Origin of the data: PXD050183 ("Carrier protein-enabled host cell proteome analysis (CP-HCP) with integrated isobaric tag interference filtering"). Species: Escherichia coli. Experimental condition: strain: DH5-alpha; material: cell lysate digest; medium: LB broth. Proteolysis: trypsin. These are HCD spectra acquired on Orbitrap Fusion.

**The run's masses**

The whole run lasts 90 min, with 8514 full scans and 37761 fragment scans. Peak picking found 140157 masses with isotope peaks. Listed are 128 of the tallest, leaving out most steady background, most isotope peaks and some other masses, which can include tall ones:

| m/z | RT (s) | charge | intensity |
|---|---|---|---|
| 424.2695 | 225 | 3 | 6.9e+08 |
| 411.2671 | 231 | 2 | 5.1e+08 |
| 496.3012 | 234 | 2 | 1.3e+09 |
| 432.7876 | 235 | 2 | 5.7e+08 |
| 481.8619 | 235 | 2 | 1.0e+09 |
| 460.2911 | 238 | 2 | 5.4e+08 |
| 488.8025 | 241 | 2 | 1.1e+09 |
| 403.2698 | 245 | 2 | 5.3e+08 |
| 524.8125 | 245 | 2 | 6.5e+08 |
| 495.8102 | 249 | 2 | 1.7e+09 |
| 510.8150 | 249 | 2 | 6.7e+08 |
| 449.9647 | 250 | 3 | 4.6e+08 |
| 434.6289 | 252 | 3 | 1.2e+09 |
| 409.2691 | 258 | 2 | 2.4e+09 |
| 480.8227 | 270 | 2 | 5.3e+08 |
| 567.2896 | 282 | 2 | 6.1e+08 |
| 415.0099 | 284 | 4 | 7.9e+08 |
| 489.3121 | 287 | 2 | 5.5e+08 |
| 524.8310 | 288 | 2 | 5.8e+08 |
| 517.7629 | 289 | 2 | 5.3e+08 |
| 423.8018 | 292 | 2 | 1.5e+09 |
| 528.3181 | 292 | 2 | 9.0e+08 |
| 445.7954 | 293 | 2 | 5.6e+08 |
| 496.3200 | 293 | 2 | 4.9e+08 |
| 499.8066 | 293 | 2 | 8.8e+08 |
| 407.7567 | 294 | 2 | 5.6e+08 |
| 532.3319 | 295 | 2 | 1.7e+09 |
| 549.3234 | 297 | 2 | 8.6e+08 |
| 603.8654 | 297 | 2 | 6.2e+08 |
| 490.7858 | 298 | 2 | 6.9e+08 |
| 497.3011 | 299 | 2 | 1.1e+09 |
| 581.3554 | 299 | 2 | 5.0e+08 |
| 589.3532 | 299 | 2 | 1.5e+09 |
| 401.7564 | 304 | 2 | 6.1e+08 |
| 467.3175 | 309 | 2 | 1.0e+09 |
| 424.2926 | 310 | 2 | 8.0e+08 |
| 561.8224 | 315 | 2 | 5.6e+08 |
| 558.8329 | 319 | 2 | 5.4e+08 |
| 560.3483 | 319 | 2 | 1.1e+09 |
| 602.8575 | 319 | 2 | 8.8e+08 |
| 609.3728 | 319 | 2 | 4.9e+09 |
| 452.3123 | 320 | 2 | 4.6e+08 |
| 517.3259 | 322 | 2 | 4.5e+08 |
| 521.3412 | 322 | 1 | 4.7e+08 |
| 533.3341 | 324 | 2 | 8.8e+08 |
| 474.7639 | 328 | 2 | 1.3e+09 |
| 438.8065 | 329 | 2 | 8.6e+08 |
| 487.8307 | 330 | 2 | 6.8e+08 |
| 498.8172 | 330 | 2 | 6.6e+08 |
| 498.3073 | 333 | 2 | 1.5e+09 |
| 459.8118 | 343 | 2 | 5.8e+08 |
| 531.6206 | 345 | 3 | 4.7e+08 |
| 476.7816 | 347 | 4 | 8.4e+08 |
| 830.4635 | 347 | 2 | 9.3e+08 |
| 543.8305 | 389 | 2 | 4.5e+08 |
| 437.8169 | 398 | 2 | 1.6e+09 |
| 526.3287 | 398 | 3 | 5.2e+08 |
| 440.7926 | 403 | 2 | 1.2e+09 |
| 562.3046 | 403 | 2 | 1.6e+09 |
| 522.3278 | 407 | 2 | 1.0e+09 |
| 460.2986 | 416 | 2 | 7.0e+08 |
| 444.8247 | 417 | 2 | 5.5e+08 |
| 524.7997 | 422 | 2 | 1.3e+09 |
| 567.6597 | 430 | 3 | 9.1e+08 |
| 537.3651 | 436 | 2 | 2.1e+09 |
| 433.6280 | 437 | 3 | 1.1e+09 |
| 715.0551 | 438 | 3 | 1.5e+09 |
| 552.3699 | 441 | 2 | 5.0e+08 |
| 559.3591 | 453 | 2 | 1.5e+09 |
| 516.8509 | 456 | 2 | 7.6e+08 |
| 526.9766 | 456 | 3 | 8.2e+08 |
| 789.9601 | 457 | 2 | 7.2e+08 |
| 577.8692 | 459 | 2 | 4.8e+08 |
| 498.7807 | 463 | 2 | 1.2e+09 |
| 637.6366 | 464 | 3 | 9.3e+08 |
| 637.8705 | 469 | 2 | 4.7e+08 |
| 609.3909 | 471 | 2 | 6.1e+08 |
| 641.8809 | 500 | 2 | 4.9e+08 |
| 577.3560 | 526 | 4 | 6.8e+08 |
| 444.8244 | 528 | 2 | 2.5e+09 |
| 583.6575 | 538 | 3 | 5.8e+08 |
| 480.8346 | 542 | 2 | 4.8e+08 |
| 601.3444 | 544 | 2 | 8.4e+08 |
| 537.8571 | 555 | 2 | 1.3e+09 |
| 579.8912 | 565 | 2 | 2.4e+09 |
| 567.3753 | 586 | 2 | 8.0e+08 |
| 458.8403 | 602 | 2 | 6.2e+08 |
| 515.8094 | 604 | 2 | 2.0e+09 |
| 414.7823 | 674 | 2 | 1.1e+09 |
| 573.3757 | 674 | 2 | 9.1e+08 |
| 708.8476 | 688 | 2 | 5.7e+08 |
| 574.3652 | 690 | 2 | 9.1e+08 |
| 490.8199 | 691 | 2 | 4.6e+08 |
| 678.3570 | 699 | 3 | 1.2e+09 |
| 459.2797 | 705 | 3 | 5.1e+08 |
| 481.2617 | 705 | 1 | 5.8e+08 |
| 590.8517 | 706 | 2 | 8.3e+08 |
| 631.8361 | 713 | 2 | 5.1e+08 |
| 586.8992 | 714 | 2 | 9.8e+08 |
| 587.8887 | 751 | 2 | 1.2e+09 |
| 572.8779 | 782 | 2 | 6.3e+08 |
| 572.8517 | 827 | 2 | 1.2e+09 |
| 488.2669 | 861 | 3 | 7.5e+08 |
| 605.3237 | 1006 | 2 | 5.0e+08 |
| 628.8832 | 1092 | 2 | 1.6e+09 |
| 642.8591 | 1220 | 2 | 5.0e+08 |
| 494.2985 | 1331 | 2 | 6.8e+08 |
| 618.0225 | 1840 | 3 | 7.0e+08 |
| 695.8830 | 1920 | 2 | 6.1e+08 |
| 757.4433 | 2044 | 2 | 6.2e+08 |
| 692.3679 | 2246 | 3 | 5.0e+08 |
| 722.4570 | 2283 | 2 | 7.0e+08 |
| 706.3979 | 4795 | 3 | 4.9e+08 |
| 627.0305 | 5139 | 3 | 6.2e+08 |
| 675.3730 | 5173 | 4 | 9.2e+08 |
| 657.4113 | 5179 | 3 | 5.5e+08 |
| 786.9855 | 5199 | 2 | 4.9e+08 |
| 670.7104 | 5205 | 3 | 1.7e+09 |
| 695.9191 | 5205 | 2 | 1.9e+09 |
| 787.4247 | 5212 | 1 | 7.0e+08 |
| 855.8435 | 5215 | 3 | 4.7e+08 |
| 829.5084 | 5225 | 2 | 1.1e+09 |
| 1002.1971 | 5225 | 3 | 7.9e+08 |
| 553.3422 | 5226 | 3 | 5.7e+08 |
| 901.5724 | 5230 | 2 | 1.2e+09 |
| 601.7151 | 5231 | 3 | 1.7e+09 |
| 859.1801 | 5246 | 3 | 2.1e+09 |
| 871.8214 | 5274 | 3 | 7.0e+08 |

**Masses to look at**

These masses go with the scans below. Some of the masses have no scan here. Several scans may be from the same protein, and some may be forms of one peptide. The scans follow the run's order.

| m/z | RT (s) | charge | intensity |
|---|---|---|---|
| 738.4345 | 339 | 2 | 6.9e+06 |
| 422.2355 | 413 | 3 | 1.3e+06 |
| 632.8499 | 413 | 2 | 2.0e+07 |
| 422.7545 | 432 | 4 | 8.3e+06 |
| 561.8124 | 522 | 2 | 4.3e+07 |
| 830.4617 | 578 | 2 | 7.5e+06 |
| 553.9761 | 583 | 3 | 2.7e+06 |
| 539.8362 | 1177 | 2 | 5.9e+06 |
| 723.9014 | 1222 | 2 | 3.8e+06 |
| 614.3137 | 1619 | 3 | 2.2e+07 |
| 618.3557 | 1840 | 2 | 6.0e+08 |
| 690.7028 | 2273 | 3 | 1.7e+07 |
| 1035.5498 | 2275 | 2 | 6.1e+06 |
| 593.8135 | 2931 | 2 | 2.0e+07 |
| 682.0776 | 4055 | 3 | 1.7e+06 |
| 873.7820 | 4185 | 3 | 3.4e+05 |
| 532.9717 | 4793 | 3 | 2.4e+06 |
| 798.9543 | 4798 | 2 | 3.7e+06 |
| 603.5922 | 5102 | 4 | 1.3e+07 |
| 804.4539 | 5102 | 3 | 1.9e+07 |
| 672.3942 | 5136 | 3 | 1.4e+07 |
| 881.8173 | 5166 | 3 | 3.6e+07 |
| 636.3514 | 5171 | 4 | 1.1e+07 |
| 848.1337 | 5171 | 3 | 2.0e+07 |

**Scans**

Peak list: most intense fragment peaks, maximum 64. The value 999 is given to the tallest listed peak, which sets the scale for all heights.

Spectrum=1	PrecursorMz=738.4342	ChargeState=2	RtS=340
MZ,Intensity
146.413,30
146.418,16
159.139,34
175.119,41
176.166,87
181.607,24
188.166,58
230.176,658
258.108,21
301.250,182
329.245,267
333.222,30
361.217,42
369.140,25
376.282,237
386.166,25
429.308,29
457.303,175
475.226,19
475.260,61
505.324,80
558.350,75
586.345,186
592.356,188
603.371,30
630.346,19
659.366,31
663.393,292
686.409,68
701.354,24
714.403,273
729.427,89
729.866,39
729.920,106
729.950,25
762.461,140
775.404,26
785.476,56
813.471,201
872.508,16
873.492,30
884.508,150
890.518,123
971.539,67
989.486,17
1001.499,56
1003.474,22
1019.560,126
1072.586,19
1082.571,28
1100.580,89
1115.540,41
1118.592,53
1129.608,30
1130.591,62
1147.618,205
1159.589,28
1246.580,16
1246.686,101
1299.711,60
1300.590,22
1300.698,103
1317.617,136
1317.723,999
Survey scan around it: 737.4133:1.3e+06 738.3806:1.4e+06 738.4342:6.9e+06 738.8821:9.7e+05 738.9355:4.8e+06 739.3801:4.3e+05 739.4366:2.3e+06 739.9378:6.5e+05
Fragment annotation:
- y1, 376.28
- y2, 505.32
- y3, 592.36
- y4, 663.39
- y5, 762.46
- y6, 890.52
- y7, 1019.56
- y8, 1147.62
- b1, 329.25
- b2, 457.30
- b3, 586.35
- b4, 714.40
- b5, 813.47
- b6, 884.51
- b7, 971.54
- b8, 1100.58
- y6-18, 872.51
- y6-17, 873.49
- y8-18, 1129.61
- y8-17, 1130.59
- b8-18, 1082.57
- a1, 301.25
- a2, 429.31
- a3, 558.35
- a4, 686.41
- a5, 785.48
- a8, 1072.59
- precursor-18^2, 729.43
- precursor-17^2, 729.92
- int(QE), 258.11
- int(QEQ), 386.17
Match: (tmt)-VQEQVASEK(tmt) (confidence 99%)
From: Phosphoenolpyruvate-protein phosphotransferase (ptsI, P08839)

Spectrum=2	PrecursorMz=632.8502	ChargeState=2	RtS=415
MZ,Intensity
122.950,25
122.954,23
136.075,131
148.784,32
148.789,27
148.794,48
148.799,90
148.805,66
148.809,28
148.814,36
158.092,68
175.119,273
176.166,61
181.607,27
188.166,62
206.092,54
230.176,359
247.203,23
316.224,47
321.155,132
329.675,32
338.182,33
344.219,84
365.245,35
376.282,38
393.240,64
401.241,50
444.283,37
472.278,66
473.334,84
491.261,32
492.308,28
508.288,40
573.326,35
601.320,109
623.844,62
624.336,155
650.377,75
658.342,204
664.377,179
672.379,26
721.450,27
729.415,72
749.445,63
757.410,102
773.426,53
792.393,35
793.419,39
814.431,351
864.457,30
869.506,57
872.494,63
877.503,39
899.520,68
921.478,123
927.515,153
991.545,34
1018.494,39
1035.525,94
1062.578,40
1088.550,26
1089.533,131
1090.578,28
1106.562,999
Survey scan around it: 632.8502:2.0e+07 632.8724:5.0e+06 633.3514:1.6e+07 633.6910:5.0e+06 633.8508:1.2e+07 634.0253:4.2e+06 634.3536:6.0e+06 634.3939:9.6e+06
Fragment annotation:
- y1, 175.12
- y2, 338.18
- y4, 508.29
- y6, 664.38
- y7, 793.42
- y8, 864.46
- y9, 921.48
- b1, 344.22
- b2, 401.24
- b3, 472.28
- b4, 601.32
- b5, 658.34
- b6, 757.41
- b7, 814.43
- b8, 927.52
- b9, 1090.58
- y1-17, 158.09
- y2-17, 321.16
- y4-17, 491.26
- a1, 316.22
- a3, 444.28
- a4, 573.33
- a6, 729.42
- a8, 899.52
- a9, 1062.58
- precursor-18^2, 623.84
- precursor-17^2, 624.34
- imm(Y), 136.08
Match: (tmt)-NGAEGVGLYR (confidence 99%)
From: Phosphoenolpyruvate-protein phosphotransferase (ptsI, P08839)

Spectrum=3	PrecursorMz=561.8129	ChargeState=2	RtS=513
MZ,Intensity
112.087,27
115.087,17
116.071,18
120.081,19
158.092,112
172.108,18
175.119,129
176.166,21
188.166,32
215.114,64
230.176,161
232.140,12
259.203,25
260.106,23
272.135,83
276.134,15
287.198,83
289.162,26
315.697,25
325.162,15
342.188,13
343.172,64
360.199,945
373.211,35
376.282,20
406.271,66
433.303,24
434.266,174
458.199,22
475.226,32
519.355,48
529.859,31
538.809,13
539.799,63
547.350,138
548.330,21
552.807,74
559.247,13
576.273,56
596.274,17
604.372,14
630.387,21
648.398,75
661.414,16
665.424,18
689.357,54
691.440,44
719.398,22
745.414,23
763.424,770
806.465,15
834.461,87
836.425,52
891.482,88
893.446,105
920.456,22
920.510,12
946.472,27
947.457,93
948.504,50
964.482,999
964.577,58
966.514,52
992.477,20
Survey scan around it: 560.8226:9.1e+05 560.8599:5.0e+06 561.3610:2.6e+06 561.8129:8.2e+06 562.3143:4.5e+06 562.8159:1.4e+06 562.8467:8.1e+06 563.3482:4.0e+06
Fragment annotation:
- y1, 175.12
- y2, 232.14
- y3, 289.16
- y4, 360.20
- y5, 475.23
- y6, 576.27
- y7, 689.36
- y8, 836.43
- b4, 648.40
- b5, 763.42
- b6, 834.46
- b7, 891.48
- b8, 948.50
- y1-17, 158.09
- y2-17, 215.11
- y3-17, 272.14
- y4-18, 342.19
- y4-17, 343.17
- y5-17, 458.20
- y6-17, 559.25
- b4-18, 630.39
- b5-18, 745.41
- a6, 806.47
- a8, 920.51
- precursor-18^2, 552.81
- imm(R-17), 112.09
- imm(F), 120.08
Match: (tmt)-GFITDAGGR (confidence 99%)
From: Phosphoenolpyruvate-protein phosphotransferase (ptsI, P08839)

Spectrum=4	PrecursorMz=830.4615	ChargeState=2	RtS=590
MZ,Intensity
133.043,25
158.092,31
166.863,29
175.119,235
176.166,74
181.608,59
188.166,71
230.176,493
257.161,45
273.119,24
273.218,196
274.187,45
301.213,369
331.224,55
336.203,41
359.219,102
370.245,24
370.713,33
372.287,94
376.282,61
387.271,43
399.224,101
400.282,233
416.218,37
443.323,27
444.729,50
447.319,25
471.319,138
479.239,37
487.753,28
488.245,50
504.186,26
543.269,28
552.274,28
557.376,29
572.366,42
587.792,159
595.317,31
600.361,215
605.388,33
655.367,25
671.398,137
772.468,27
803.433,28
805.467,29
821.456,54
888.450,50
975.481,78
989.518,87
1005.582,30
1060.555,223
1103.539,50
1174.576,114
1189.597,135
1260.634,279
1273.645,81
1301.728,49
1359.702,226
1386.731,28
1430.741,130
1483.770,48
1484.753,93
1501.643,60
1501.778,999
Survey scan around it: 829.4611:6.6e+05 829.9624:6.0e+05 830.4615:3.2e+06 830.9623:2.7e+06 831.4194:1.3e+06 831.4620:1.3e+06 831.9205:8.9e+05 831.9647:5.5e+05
Fragment annotation:
- y1, 175.12
- y2, 274.19
- y3, 387.27
- y5, 557.38
- y7, 772.47
- y9, 989.52
- y10, 1060.56
- y11, 1189.60
- y12, 1260.63
- y13, 1359.70
- b1, 301.21
- b2, 400.28
- b3, 471.32
- b4, 600.36
- b5, 671.40
- b7, 888.45
- b8, 975.48
- b9, 1103.54
- b10, 1174.58
- b11, 1273.65
- b12, 1386.73
- y1-17, 158.09
- y2-17, 257.16
- y3-17, 370.25
- a2, 372.29
- a3, 443.32
- a4, 572.37
- precursor-18^2, 821.46
- int(GSQ), 273.12
- imm(C(cam)), 133.04
Match: (tmt)-AVAEAC(cam)GSQAVIVR (confidence 99%)
From: Phosphoenolpyruvate-protein phosphotransferase (ptsI, P08839)

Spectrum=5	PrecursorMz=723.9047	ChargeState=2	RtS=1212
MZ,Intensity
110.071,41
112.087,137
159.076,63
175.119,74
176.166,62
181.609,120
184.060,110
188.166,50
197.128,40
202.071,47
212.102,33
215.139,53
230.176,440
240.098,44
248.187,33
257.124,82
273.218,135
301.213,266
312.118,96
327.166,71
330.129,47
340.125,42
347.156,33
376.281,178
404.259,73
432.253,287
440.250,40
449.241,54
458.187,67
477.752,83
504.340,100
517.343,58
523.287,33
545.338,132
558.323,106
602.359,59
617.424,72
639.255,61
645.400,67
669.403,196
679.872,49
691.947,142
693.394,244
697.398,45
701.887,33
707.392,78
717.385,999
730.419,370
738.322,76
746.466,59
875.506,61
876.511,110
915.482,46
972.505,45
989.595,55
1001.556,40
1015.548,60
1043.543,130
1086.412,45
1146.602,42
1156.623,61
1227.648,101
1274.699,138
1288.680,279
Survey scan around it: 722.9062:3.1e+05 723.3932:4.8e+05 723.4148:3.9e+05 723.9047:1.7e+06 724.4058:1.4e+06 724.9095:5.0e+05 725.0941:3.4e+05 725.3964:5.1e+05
Fragment annotation: no ion series assigned
Match: no confident match

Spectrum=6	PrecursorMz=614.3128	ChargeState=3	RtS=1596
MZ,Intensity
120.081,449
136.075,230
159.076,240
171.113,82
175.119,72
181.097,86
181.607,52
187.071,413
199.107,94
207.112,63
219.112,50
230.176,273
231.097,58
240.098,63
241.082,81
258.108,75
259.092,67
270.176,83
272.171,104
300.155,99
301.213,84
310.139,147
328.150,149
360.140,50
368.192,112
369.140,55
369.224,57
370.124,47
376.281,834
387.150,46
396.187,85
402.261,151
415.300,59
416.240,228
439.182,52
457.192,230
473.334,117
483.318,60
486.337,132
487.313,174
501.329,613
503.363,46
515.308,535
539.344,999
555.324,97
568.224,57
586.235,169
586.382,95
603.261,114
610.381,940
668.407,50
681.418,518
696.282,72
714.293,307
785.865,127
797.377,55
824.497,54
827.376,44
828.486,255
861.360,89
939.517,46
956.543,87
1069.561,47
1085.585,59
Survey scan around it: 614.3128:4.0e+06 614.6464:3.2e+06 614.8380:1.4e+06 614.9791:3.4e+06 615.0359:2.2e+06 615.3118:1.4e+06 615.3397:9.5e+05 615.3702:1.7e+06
Fragment annotation:
- y1, 376.28
- y2, 539.34
- y2^2, 270.18
- y3, 610.38
- y4, 681.42
- y5, 828.49
- y6, 956.54
- y7, 1085.59
- b2, 187.07
- b3, 300.16
- y6-17, 939.52
- a2, 159.08
- int(PT-28), 171.11
- int(PT-18), 181.10
- int(PT), 199.11
- int(FA), 219.11
- int(TE), 231.10
- int(EQ-18), 240.10
- int(EE-18), 241.08
- int(EQ), 258.11
- int(EE), 259.09
- int(PTE-18), 310.14
- int(PTE), 328.15
- int(TEE), 360.14
- int(EEQ-18), 369.14
- int(EEQ), 387.15
- int(PTEE), 457.19
- int(PTEEE), 586.24
- imm(F), 120.08
- imm(Y), 136.08
Match: DALPTEEEQFAAYK(tmt) (confidence 99%)
From: Phosphoenolpyruvate-protein phosphotransferase (ptsI, P08839)

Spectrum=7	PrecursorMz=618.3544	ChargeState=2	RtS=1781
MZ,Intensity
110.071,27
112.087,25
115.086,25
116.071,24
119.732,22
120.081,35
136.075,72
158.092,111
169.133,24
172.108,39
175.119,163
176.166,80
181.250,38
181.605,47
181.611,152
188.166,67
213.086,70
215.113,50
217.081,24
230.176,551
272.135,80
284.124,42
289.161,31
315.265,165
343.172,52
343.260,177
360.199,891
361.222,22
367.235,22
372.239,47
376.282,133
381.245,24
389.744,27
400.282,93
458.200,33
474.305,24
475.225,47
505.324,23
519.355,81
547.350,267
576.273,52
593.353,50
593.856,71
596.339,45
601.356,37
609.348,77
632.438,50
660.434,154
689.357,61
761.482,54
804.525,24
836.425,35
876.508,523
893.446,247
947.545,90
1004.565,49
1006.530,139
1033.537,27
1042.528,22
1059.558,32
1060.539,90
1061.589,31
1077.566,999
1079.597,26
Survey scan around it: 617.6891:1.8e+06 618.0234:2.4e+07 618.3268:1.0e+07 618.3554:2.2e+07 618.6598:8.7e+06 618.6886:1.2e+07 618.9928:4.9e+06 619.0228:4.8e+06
Relative to scan 3, this peptide measures about 113.08 Da heavier. Recurring here: scan 3's y1, y3, y4, y5, y6, y7 and y8. Moved by the same mass: that scan's b4 to 761.48 (b5 here), b5 to 876.51 (b6 here), b6 to 947.55 (b7 here), b7 to 1004.57 (b8 here), b8 to 1061.59 (b9 here).
Fragment annotation:
- y1, 175.12
- y3, 289.16
- y4, 360.20
- y5, 475.23
- y6, 576.27
- y7, 689.36
- y8, 836.43
- y9, 893.45
- b1, 343.26
- b2, 400.28
- b3, 547.35
- b4, 660.43
- b5, 761.48
- b6, 876.51
- b7, 947.55
- b8, 1004.57
- b9, 1061.59
- y1-17, 158.09
- y2-17, 215.11
- y3-17, 272.14
- y4-17, 343.17
- y5-17, 458.20
- a1, 315.27
- a3, 519.36
- a4, 632.44
- precursor-18^2, 609.35
- int(TD), 217.08
- imm(R-17), 112.09
- imm(F), 120.08
Match: (tmt)-LGFITDAGGR (confidence 99%)
From: Phosphoenolpyruvate-protein phosphotransferase (ptsI, P08839)

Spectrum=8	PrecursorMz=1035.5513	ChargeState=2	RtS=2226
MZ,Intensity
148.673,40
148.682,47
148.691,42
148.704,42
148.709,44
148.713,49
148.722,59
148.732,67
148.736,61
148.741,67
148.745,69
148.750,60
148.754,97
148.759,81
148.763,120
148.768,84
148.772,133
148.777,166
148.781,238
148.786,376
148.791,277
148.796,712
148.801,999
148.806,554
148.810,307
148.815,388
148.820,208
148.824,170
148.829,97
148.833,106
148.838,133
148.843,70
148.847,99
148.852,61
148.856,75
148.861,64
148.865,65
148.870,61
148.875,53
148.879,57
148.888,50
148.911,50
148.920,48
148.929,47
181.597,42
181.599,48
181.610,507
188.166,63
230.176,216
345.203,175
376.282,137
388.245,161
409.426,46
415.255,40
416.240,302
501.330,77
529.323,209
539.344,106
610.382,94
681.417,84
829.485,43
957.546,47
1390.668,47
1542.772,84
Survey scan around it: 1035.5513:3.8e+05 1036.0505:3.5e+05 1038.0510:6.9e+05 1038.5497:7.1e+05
Against scan 6, the neutral mass is about 229.17 Da heavier. Shared peaks include scan 6's y1, y2, y3 and y4. Shifted by that mass: scan 6's b2 to 416.24, b3 to 529.32.
Fragment annotation:
- y1, 376.28
- y2, 539.34
- y3, 610.38
- y4, 681.42
- b1, 345.20
- b2, 416.24
- b3, 529.32
- a2, 388.25
- a3, 501.33
Match: (tmt)-DALPTEEEQFAAYK(tmt) (confidence 90%)
From: Phosphoenolpyruvate-protein phosphotransferase (ptsI, P08839)

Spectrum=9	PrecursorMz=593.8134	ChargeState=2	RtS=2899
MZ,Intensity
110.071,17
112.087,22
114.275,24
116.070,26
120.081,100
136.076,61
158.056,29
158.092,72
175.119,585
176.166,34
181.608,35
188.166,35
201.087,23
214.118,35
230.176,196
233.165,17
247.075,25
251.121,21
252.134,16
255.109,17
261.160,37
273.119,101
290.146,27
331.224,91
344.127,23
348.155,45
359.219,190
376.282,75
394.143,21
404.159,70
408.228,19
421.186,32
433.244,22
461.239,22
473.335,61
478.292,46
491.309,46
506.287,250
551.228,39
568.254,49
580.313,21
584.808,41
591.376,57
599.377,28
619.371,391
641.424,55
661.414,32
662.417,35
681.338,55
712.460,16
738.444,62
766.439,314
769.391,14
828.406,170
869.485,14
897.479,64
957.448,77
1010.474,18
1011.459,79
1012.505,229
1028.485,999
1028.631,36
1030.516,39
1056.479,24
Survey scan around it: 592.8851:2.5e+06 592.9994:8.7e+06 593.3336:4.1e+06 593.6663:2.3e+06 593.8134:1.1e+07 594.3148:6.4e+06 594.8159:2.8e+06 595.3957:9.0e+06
Fragment annotation:
- y1, 175.12
- y2, 290.15
- y3, 421.19
- y4, 568.25
- y5, 681.34
- y6, 828.41
- b1, 359.22
- b2, 506.29
- b3, 619.37
- b4, 766.44
- b5, 897.48
- b6, 1012.51
- y1-17, 158.09
- y2-17, 273.12
- y3-17, 404.16
- y4-17, 551.23
- a1, 331.22
- a2, 478.29
- a3, 591.38
- a4, 738.44
- a5, 869.49
- precursor-18^2, 584.81
- int(FL-28), 233.17
- int(MD), 247.08
- int(FL), 261.16
- int(FMD), 394.14
- int(FLF), 408.23
- imm(R-17), 112.09
- imm(F), 120.08
Match: (tmt)-EFLFMDR (confidence 99%)
From: Phosphoenolpyruvate-protein phosphotransferase (ptsI, P08839)

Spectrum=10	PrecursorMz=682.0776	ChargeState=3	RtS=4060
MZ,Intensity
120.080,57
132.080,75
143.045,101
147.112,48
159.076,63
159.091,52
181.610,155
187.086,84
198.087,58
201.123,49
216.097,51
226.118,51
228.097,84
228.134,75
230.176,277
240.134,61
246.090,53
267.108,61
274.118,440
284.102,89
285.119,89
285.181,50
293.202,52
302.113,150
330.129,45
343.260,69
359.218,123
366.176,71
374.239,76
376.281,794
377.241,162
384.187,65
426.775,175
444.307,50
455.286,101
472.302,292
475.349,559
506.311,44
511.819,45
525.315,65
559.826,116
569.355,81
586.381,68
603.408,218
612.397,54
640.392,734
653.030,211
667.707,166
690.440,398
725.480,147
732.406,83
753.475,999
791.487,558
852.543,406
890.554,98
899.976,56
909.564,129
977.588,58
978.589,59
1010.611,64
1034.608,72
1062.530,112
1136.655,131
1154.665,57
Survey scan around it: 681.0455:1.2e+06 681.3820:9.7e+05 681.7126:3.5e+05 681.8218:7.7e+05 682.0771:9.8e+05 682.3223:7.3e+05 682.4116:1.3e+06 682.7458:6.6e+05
Fragment annotation:
- y1, 376.28
- y2, 475.35
- y3, 603.41
- y4, 690.44
- y5, 791.49
- y6, 890.55
- y7, 977.59
- y8, 1034.61
- b1, 359.22
- b2, 472.30
- b3, 569.36
- b4, 640.39
- b5, 753.48
- b6, 852.54
- b7, 909.56
- b8, 1010.61
- b10, 1154.67
- y3-17, 586.38
- y9-17^2, 559.83
- b10-18, 1136.66
- a2, 444.31
- a4, 612.40
- a5, 725.48
- int(GT), 159.08
- int(SQ-18), 198.09
- int(VT), 201.12
- int(SQ), 216.10
- int(QV), 228.13
- y7 M+1, 978.59
Match: (tmt)-ELPAIVGTGSVTSQVK(tmt) (confidence 99%)
From: Phosphoenolpyruvate-protein phosphotransferase (ptsI, P08839)

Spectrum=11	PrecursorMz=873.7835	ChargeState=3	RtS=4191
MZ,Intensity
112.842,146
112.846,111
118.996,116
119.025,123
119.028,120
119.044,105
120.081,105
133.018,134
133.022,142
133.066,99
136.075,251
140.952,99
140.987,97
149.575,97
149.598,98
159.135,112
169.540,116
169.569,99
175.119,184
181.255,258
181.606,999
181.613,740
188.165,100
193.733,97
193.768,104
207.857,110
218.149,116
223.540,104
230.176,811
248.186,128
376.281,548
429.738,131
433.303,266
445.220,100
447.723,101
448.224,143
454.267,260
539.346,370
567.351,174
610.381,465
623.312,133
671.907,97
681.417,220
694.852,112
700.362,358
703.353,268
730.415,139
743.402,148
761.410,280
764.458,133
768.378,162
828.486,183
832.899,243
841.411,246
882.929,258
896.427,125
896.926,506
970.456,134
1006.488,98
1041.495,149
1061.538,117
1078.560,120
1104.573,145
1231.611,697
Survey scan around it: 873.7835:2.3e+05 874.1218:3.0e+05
Compared with scan 8, this peptide measures about 549.24 Da heavier. Shared peaks include that scan's y1, y2, y3 and y4. Shifted by that mass: that scan's b3 to 1078.56 (b7 here).
Fragment annotation:
- y1, 376.28
- y2, 539.35
- y3, 610.38
- y4, 681.42
- y5, 828.49
- b3, 623.31
- b5^2, 447.72
- b7, 1078.56
- b10^2, 703.35
- b13^2, 896.43
- b4-18, 761.41
- b7-17, 1061.54
- b10-17^2, 694.85
- imm(F), 120.08
- imm(Y), 136.08
Match: (tmt)-FMDRDALPTEEEQFAAYK(tmt) (confidence 99%)
From: Phosphoenolpyruvate-protein phosphotransferase (ptsI, P08839)

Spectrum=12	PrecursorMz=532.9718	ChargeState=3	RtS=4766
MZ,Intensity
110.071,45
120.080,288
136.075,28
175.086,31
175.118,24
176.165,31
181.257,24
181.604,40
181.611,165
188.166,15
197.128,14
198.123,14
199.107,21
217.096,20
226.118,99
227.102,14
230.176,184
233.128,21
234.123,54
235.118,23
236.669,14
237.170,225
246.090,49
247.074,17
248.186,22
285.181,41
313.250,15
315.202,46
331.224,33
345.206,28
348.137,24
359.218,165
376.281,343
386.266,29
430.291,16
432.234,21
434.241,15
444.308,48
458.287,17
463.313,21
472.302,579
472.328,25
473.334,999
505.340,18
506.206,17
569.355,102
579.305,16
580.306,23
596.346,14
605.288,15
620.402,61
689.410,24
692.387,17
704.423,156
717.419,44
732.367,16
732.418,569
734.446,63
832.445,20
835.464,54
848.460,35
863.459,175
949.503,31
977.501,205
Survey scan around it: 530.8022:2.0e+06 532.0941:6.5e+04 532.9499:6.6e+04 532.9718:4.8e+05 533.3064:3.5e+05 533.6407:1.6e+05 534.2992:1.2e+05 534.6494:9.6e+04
Fragment annotation:
- y1, 376.28
- y2, 473.33
- y2^2, 237.17
- y3, 620.40
- y4, 734.45
- b1, 359.22
- b2, 472.30
- b3, 569.36
- b4, 732.42
- b5, 863.46
- b6, 977.50
- y4-17, 717.42
- y5-17, 848.46
- a1, 331.22
- a2, 444.31
- a4, 704.42
- a5, 835.46
- imm(F), 120.08
- imm(Y), 136.08
Match: (tmt)-ELPYMNFPK(tmt) (confidence 99%)
From: Phosphoenolpyruvate-protein phosphotransferase (ptsI, P08839)

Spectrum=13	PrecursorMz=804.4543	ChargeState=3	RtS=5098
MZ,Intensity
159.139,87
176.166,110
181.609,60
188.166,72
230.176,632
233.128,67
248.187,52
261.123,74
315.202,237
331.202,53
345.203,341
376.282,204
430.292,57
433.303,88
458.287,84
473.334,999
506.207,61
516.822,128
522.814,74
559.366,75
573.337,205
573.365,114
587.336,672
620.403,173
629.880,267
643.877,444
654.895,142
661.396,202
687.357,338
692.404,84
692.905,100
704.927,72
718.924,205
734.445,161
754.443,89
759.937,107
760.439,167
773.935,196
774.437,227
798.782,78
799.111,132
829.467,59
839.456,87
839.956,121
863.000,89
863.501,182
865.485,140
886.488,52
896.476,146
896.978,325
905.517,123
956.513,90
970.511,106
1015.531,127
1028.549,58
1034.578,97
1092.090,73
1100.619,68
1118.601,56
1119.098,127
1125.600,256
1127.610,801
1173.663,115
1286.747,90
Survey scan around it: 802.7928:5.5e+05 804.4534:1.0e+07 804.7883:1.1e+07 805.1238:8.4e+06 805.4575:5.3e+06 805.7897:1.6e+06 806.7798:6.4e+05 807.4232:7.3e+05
Relative to scan 12, the neutral mass is about 814.45 Da heavier. Shared peaks include scan 12's y1, y2, y3 and y4. Shifted by that mass: scan 12's b1 to 1173.66 (b7 here), b2 to 1286.75 (b8 here).
Fragment annotation:
- y1, 376.28
- y2, 473.33
- y3, 620.40
- y4, 734.45
- y5, 865.49
- y6, 1028.55
- y7, 1125.60
- y10^2, 863.00
- b1, 345.20
- b2, 458.29
- b5, 687.36
- b6^2, 522.81
- b7, 1173.66
- b7^2, 587.34
- b8, 1286.75
- b8^2, 643.88
- b9^2, 692.40
- b10^2, 773.94
- b11^2, 839.46
- b12^2, 896.48
- a2, 430.29
- precursor-17^3, 798.78
- int(PY-28), 233.13
- int(PY), 261.12
- b9^2 M+1, 692.91
- b10^2 M+1, 774.44
- precursor-17^3 M+1, 799.11
- b11^2 M+1, 839.96
- y10^2 M+1, 863.50
Match: (tmt)-DIGGDK(tmt)ELPYMNFPK(tmt) (confidence 99%)
From: Phosphoenolpyruvate-protein phosphotransferase (ptsI, P08839)

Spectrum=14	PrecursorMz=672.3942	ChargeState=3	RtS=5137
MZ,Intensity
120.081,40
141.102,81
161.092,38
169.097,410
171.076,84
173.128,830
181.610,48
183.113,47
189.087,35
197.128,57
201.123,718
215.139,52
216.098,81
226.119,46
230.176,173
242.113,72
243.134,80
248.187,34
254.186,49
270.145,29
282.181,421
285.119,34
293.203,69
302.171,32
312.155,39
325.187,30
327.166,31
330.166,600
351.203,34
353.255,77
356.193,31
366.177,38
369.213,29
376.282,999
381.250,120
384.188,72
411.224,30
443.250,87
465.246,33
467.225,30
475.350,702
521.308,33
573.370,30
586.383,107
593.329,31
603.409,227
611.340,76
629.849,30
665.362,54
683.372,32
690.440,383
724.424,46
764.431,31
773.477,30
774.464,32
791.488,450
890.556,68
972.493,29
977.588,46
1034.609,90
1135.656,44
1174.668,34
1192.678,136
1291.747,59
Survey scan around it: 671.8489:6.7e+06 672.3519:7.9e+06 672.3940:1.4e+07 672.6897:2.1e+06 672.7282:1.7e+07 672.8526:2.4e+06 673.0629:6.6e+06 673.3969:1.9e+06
Against scan 10, the neutral mass is about 29.05 Da lighter. Shared peaks include that scan's y1, y2, y3, y4, y5, y6, y7 and y8. Shifted by that mass: scan 10's b1 to 330.17 (b3 here), b2 to 443.25 (b4 here), b4 to 611.34 (b6 here), b5 to 724.42 (b7 here).
Fragment annotation:
- y1, 376.28
- y2, 475.35
- y3, 603.41
- y4, 690.44
- y5, 791.49
- y6, 890.56
- y7, 977.59
- y8, 1034.61
- y9, 1135.66
- y10, 1192.68
- y11, 1291.75
- b2, 201.12
- b3, 330.17
- b4, 443.25
- b6, 611.34
- b7, 724.42
- y3-17, 586.38
- y5-18, 773.48
- y5-17, 774.46
- y10-18, 1174.67
- b2-18, 183.11
- b3-18, 312.16
- b6-18, 593.33
- a2, 173.13
- a3, 302.17
- int(PA-28), 141.10
- int(TS-28), 161.09
- int(PA), 169.10
- int(TS-18), 171.08
- int(TS), 189.09
- int(LE-28), 215.14
- int(SQ), 216.10
- int(LE), 243.13
- int(LPA), 282.18
- int(PAIV), 381.25
- int(ELPA), 411.22
Match: SLELPAIVGTGSVTSQVK(tmt) (confidence 99%)
From: Phosphoenolpyruvate-protein phosphotransferase (ptsI, P08839)

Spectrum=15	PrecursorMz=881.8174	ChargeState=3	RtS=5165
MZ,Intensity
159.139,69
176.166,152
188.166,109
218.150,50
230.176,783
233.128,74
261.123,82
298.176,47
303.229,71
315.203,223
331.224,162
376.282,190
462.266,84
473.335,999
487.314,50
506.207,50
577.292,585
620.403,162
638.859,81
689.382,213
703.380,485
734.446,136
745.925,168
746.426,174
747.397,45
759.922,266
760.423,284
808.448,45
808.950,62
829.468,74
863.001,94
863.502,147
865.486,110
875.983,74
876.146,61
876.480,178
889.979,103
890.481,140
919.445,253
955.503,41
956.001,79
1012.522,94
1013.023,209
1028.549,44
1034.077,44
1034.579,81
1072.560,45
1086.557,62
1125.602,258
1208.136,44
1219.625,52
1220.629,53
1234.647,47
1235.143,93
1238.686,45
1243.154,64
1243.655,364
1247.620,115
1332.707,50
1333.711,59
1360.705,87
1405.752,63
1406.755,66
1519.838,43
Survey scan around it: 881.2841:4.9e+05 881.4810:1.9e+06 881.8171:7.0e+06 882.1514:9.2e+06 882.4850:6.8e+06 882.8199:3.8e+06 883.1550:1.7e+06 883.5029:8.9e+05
Compared with scan 13, this peptide measures about 232.09 Da heavier. Shared peaks include scan 13's y1, y2, y3, y4, y5, y6, y7 and y10^2. Shifted by that mass, divided by the ion's charge: that scan's b1 to 577.29 (b3 here), b5 to 919.45 (b7 here), b6^2 to 638.86 (b8^2 here), b7 to 1405.75 (b9 here), b7^2 to 703.38 (b9^2 here).
Fragment annotation:
- y1, 376.28
- y2, 473.34
- y3, 620.40
- y4, 734.45
- y5, 865.49
- y6, 1028.55
- y7, 1125.60
- y8, 1238.69
- y10^2, 863.00
- y14^2, 1034.08
- b1, 331.22
- b2, 462.27
- b3, 577.29
- b5, 747.40
- b7, 919.45
- b8^2, 638.86
- b9, 1405.75
- b9^2, 703.38
- b10^2, 759.92
- b11^2, 808.45
- b12^2, 889.98
- b13^2, 955.50
- b14^2, 1012.52
- a1, 303.23
- precursor-17^3, 876.15
- int(PY-28), 233.13
- int(PY), 261.12
- int(K(tmt)E), 487.31
- int(PYMN), 506.21
- b10^2 M+1, 760.42
- b11^2 M+1, 808.95
- y10^2 M+1, 863.50
- precursor-17^3 M+1, 876.48
- b12^2 M+1, 890.48
- b13^2 M+1, 956.00
- b14^2 M+1, 1013.02
- y14^2 M+1, 1034.58
- b9 M+1, 1406.76
Match: (tmt)-TMDIGGDK(tmt)ELPYMNFPK(tmt) (confidence 99%)
From: Phosphoenolpyruvate-protein phosphotransferase (ptsI, P08839)

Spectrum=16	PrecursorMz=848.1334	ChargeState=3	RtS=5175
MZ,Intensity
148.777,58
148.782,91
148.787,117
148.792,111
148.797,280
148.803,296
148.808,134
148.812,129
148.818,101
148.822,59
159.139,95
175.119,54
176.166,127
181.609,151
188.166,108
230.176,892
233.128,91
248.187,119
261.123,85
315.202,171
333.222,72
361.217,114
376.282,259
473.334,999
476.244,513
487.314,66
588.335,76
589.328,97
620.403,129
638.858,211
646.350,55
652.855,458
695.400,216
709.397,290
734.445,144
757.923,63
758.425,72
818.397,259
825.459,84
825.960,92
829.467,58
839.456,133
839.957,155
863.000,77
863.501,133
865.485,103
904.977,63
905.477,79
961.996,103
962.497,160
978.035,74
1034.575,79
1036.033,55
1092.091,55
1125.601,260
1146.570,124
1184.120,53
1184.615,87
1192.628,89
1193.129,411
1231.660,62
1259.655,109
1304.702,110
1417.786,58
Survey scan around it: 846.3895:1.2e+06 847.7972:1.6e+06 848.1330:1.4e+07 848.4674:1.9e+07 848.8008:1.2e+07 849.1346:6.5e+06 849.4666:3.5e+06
Against scan 15, the neutral mass is about 101.05 Da lighter. Shared peaks include that scan's y1, y2, y3, y4, y5, y7 and y10^2. Moved by the same mass, divided by the ion's charge: that scan's b2 to 361.22 (b1 here), b3 to 476.24 (b2 here), b5 to 646.35 (b4 here), b7 to 818.40 (b6 here), b8^2 to 588.34 (b7^2 here).
Fragment annotation:
- y1, 376.28
- y2, 473.33
- y3, 620.40
- y4, 734.45
- y5, 865.49
- y7, 1125.60
- y10^2, 863.00
- b1, 361.22
- b2, 476.24
- b3, 589.33
- b4, 646.35
- b6, 818.40
- b7^2, 588.34
- b8, 1304.70
- b8^2, 652.86
- b9, 1417.79
- b9^2, 709.40
- b10^2, 757.92
- b11^2, 839.46
- b12^2, 904.98
- b13^2, 962.00
- a1, 333.22
- int(PY-28), 233.13
- int(PY), 261.12
- int(K(tmt)E), 487.31
- b10^2 M+1, 758.43
- b11^2 M+1, 839.96
- y10^2 M+1, 863.50
- b12^2 M+1, 905.48
- b13^2 M+1, 962.50
Match: (tmt)-MDIGGDK(tmt)ELPYMNFPK(tmt) (confidence 99%)
From: Phosphoenolpyruvate-protein phosphotransferase (ptsI, P08839)

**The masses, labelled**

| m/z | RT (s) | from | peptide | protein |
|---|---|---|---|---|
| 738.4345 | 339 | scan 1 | (tmt)-VQEQVASEK(tmt) | ptsI |
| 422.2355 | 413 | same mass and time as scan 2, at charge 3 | (tmt)-NGAEGVGLYR | ptsI |
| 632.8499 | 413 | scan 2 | (tmt)-NGAEGVGLYR | ptsI |
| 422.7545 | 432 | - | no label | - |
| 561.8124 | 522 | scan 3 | (tmt)-GFITDAGGR | ptsI |
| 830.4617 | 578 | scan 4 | (tmt)-AVAEAC(cam)GSQAVIVR | ptsI |
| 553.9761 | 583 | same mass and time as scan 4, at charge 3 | (tmt)-AVAEAC(cam)GSQAVIVR | ptsI |
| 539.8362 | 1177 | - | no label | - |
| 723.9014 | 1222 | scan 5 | no label | - |
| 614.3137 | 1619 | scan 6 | DALPTEEEQFAAYK(tmt) | ptsI |
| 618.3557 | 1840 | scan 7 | (tmt)-LGFITDAGGR | ptsI |
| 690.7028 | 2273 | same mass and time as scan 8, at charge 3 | (tmt)-DALPTEEEQFAAYK(tmt) | ptsI |
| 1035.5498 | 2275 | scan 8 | (tmt)-DALPTEEEQFAAYK(tmt) | ptsI |
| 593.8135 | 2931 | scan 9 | (tmt)-EFLFMDR | ptsI |
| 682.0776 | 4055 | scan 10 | (tmt)-ELPAIVGTGSVTSQVK(tmt) | ptsI |
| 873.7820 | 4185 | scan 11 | (tmt)-FMDRDALPTEEEQFAAYK(tmt) | ptsI |
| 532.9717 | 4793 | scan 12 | (tmt)-ELPYMNFPK(tmt) | ptsI |
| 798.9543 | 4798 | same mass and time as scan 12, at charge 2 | (tmt)-ELPYMNFPK(tmt) | ptsI |
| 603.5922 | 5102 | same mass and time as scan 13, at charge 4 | (tmt)-DIGGDK(tmt)ELPYMNFPK(tmt) | ptsI |
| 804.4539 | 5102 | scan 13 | (tmt)-DIGGDK(tmt)ELPYMNFPK(tmt) | ptsI |
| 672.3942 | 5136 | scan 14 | SLELPAIVGTGSVTSQVK(tmt) | ptsI |
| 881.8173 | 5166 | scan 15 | (tmt)-TMDIGGDK(tmt)ELPYMNFPK(tmt) | ptsI |
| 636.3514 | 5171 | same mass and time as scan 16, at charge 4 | (tmt)-MDIGGDK(tmt)ELPYMNFPK(tmt) | ptsI |
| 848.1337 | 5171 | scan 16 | (tmt)-MDIGGDK(tmt)ELPYMNFPK(tmt) | ptsI |

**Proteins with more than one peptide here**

- Scans 1, 2, 3, 4, 6, 7, 8, 9, 10, 11, 12, 13, 14, 15 and 16: 14 peptides of Phosphoenolpyruvate-protein phosphotransferase (ptsI, P08839). These scans cover residues 177-186, 196-213, 242-250, 287-296 and 298-349 of its 575 residues.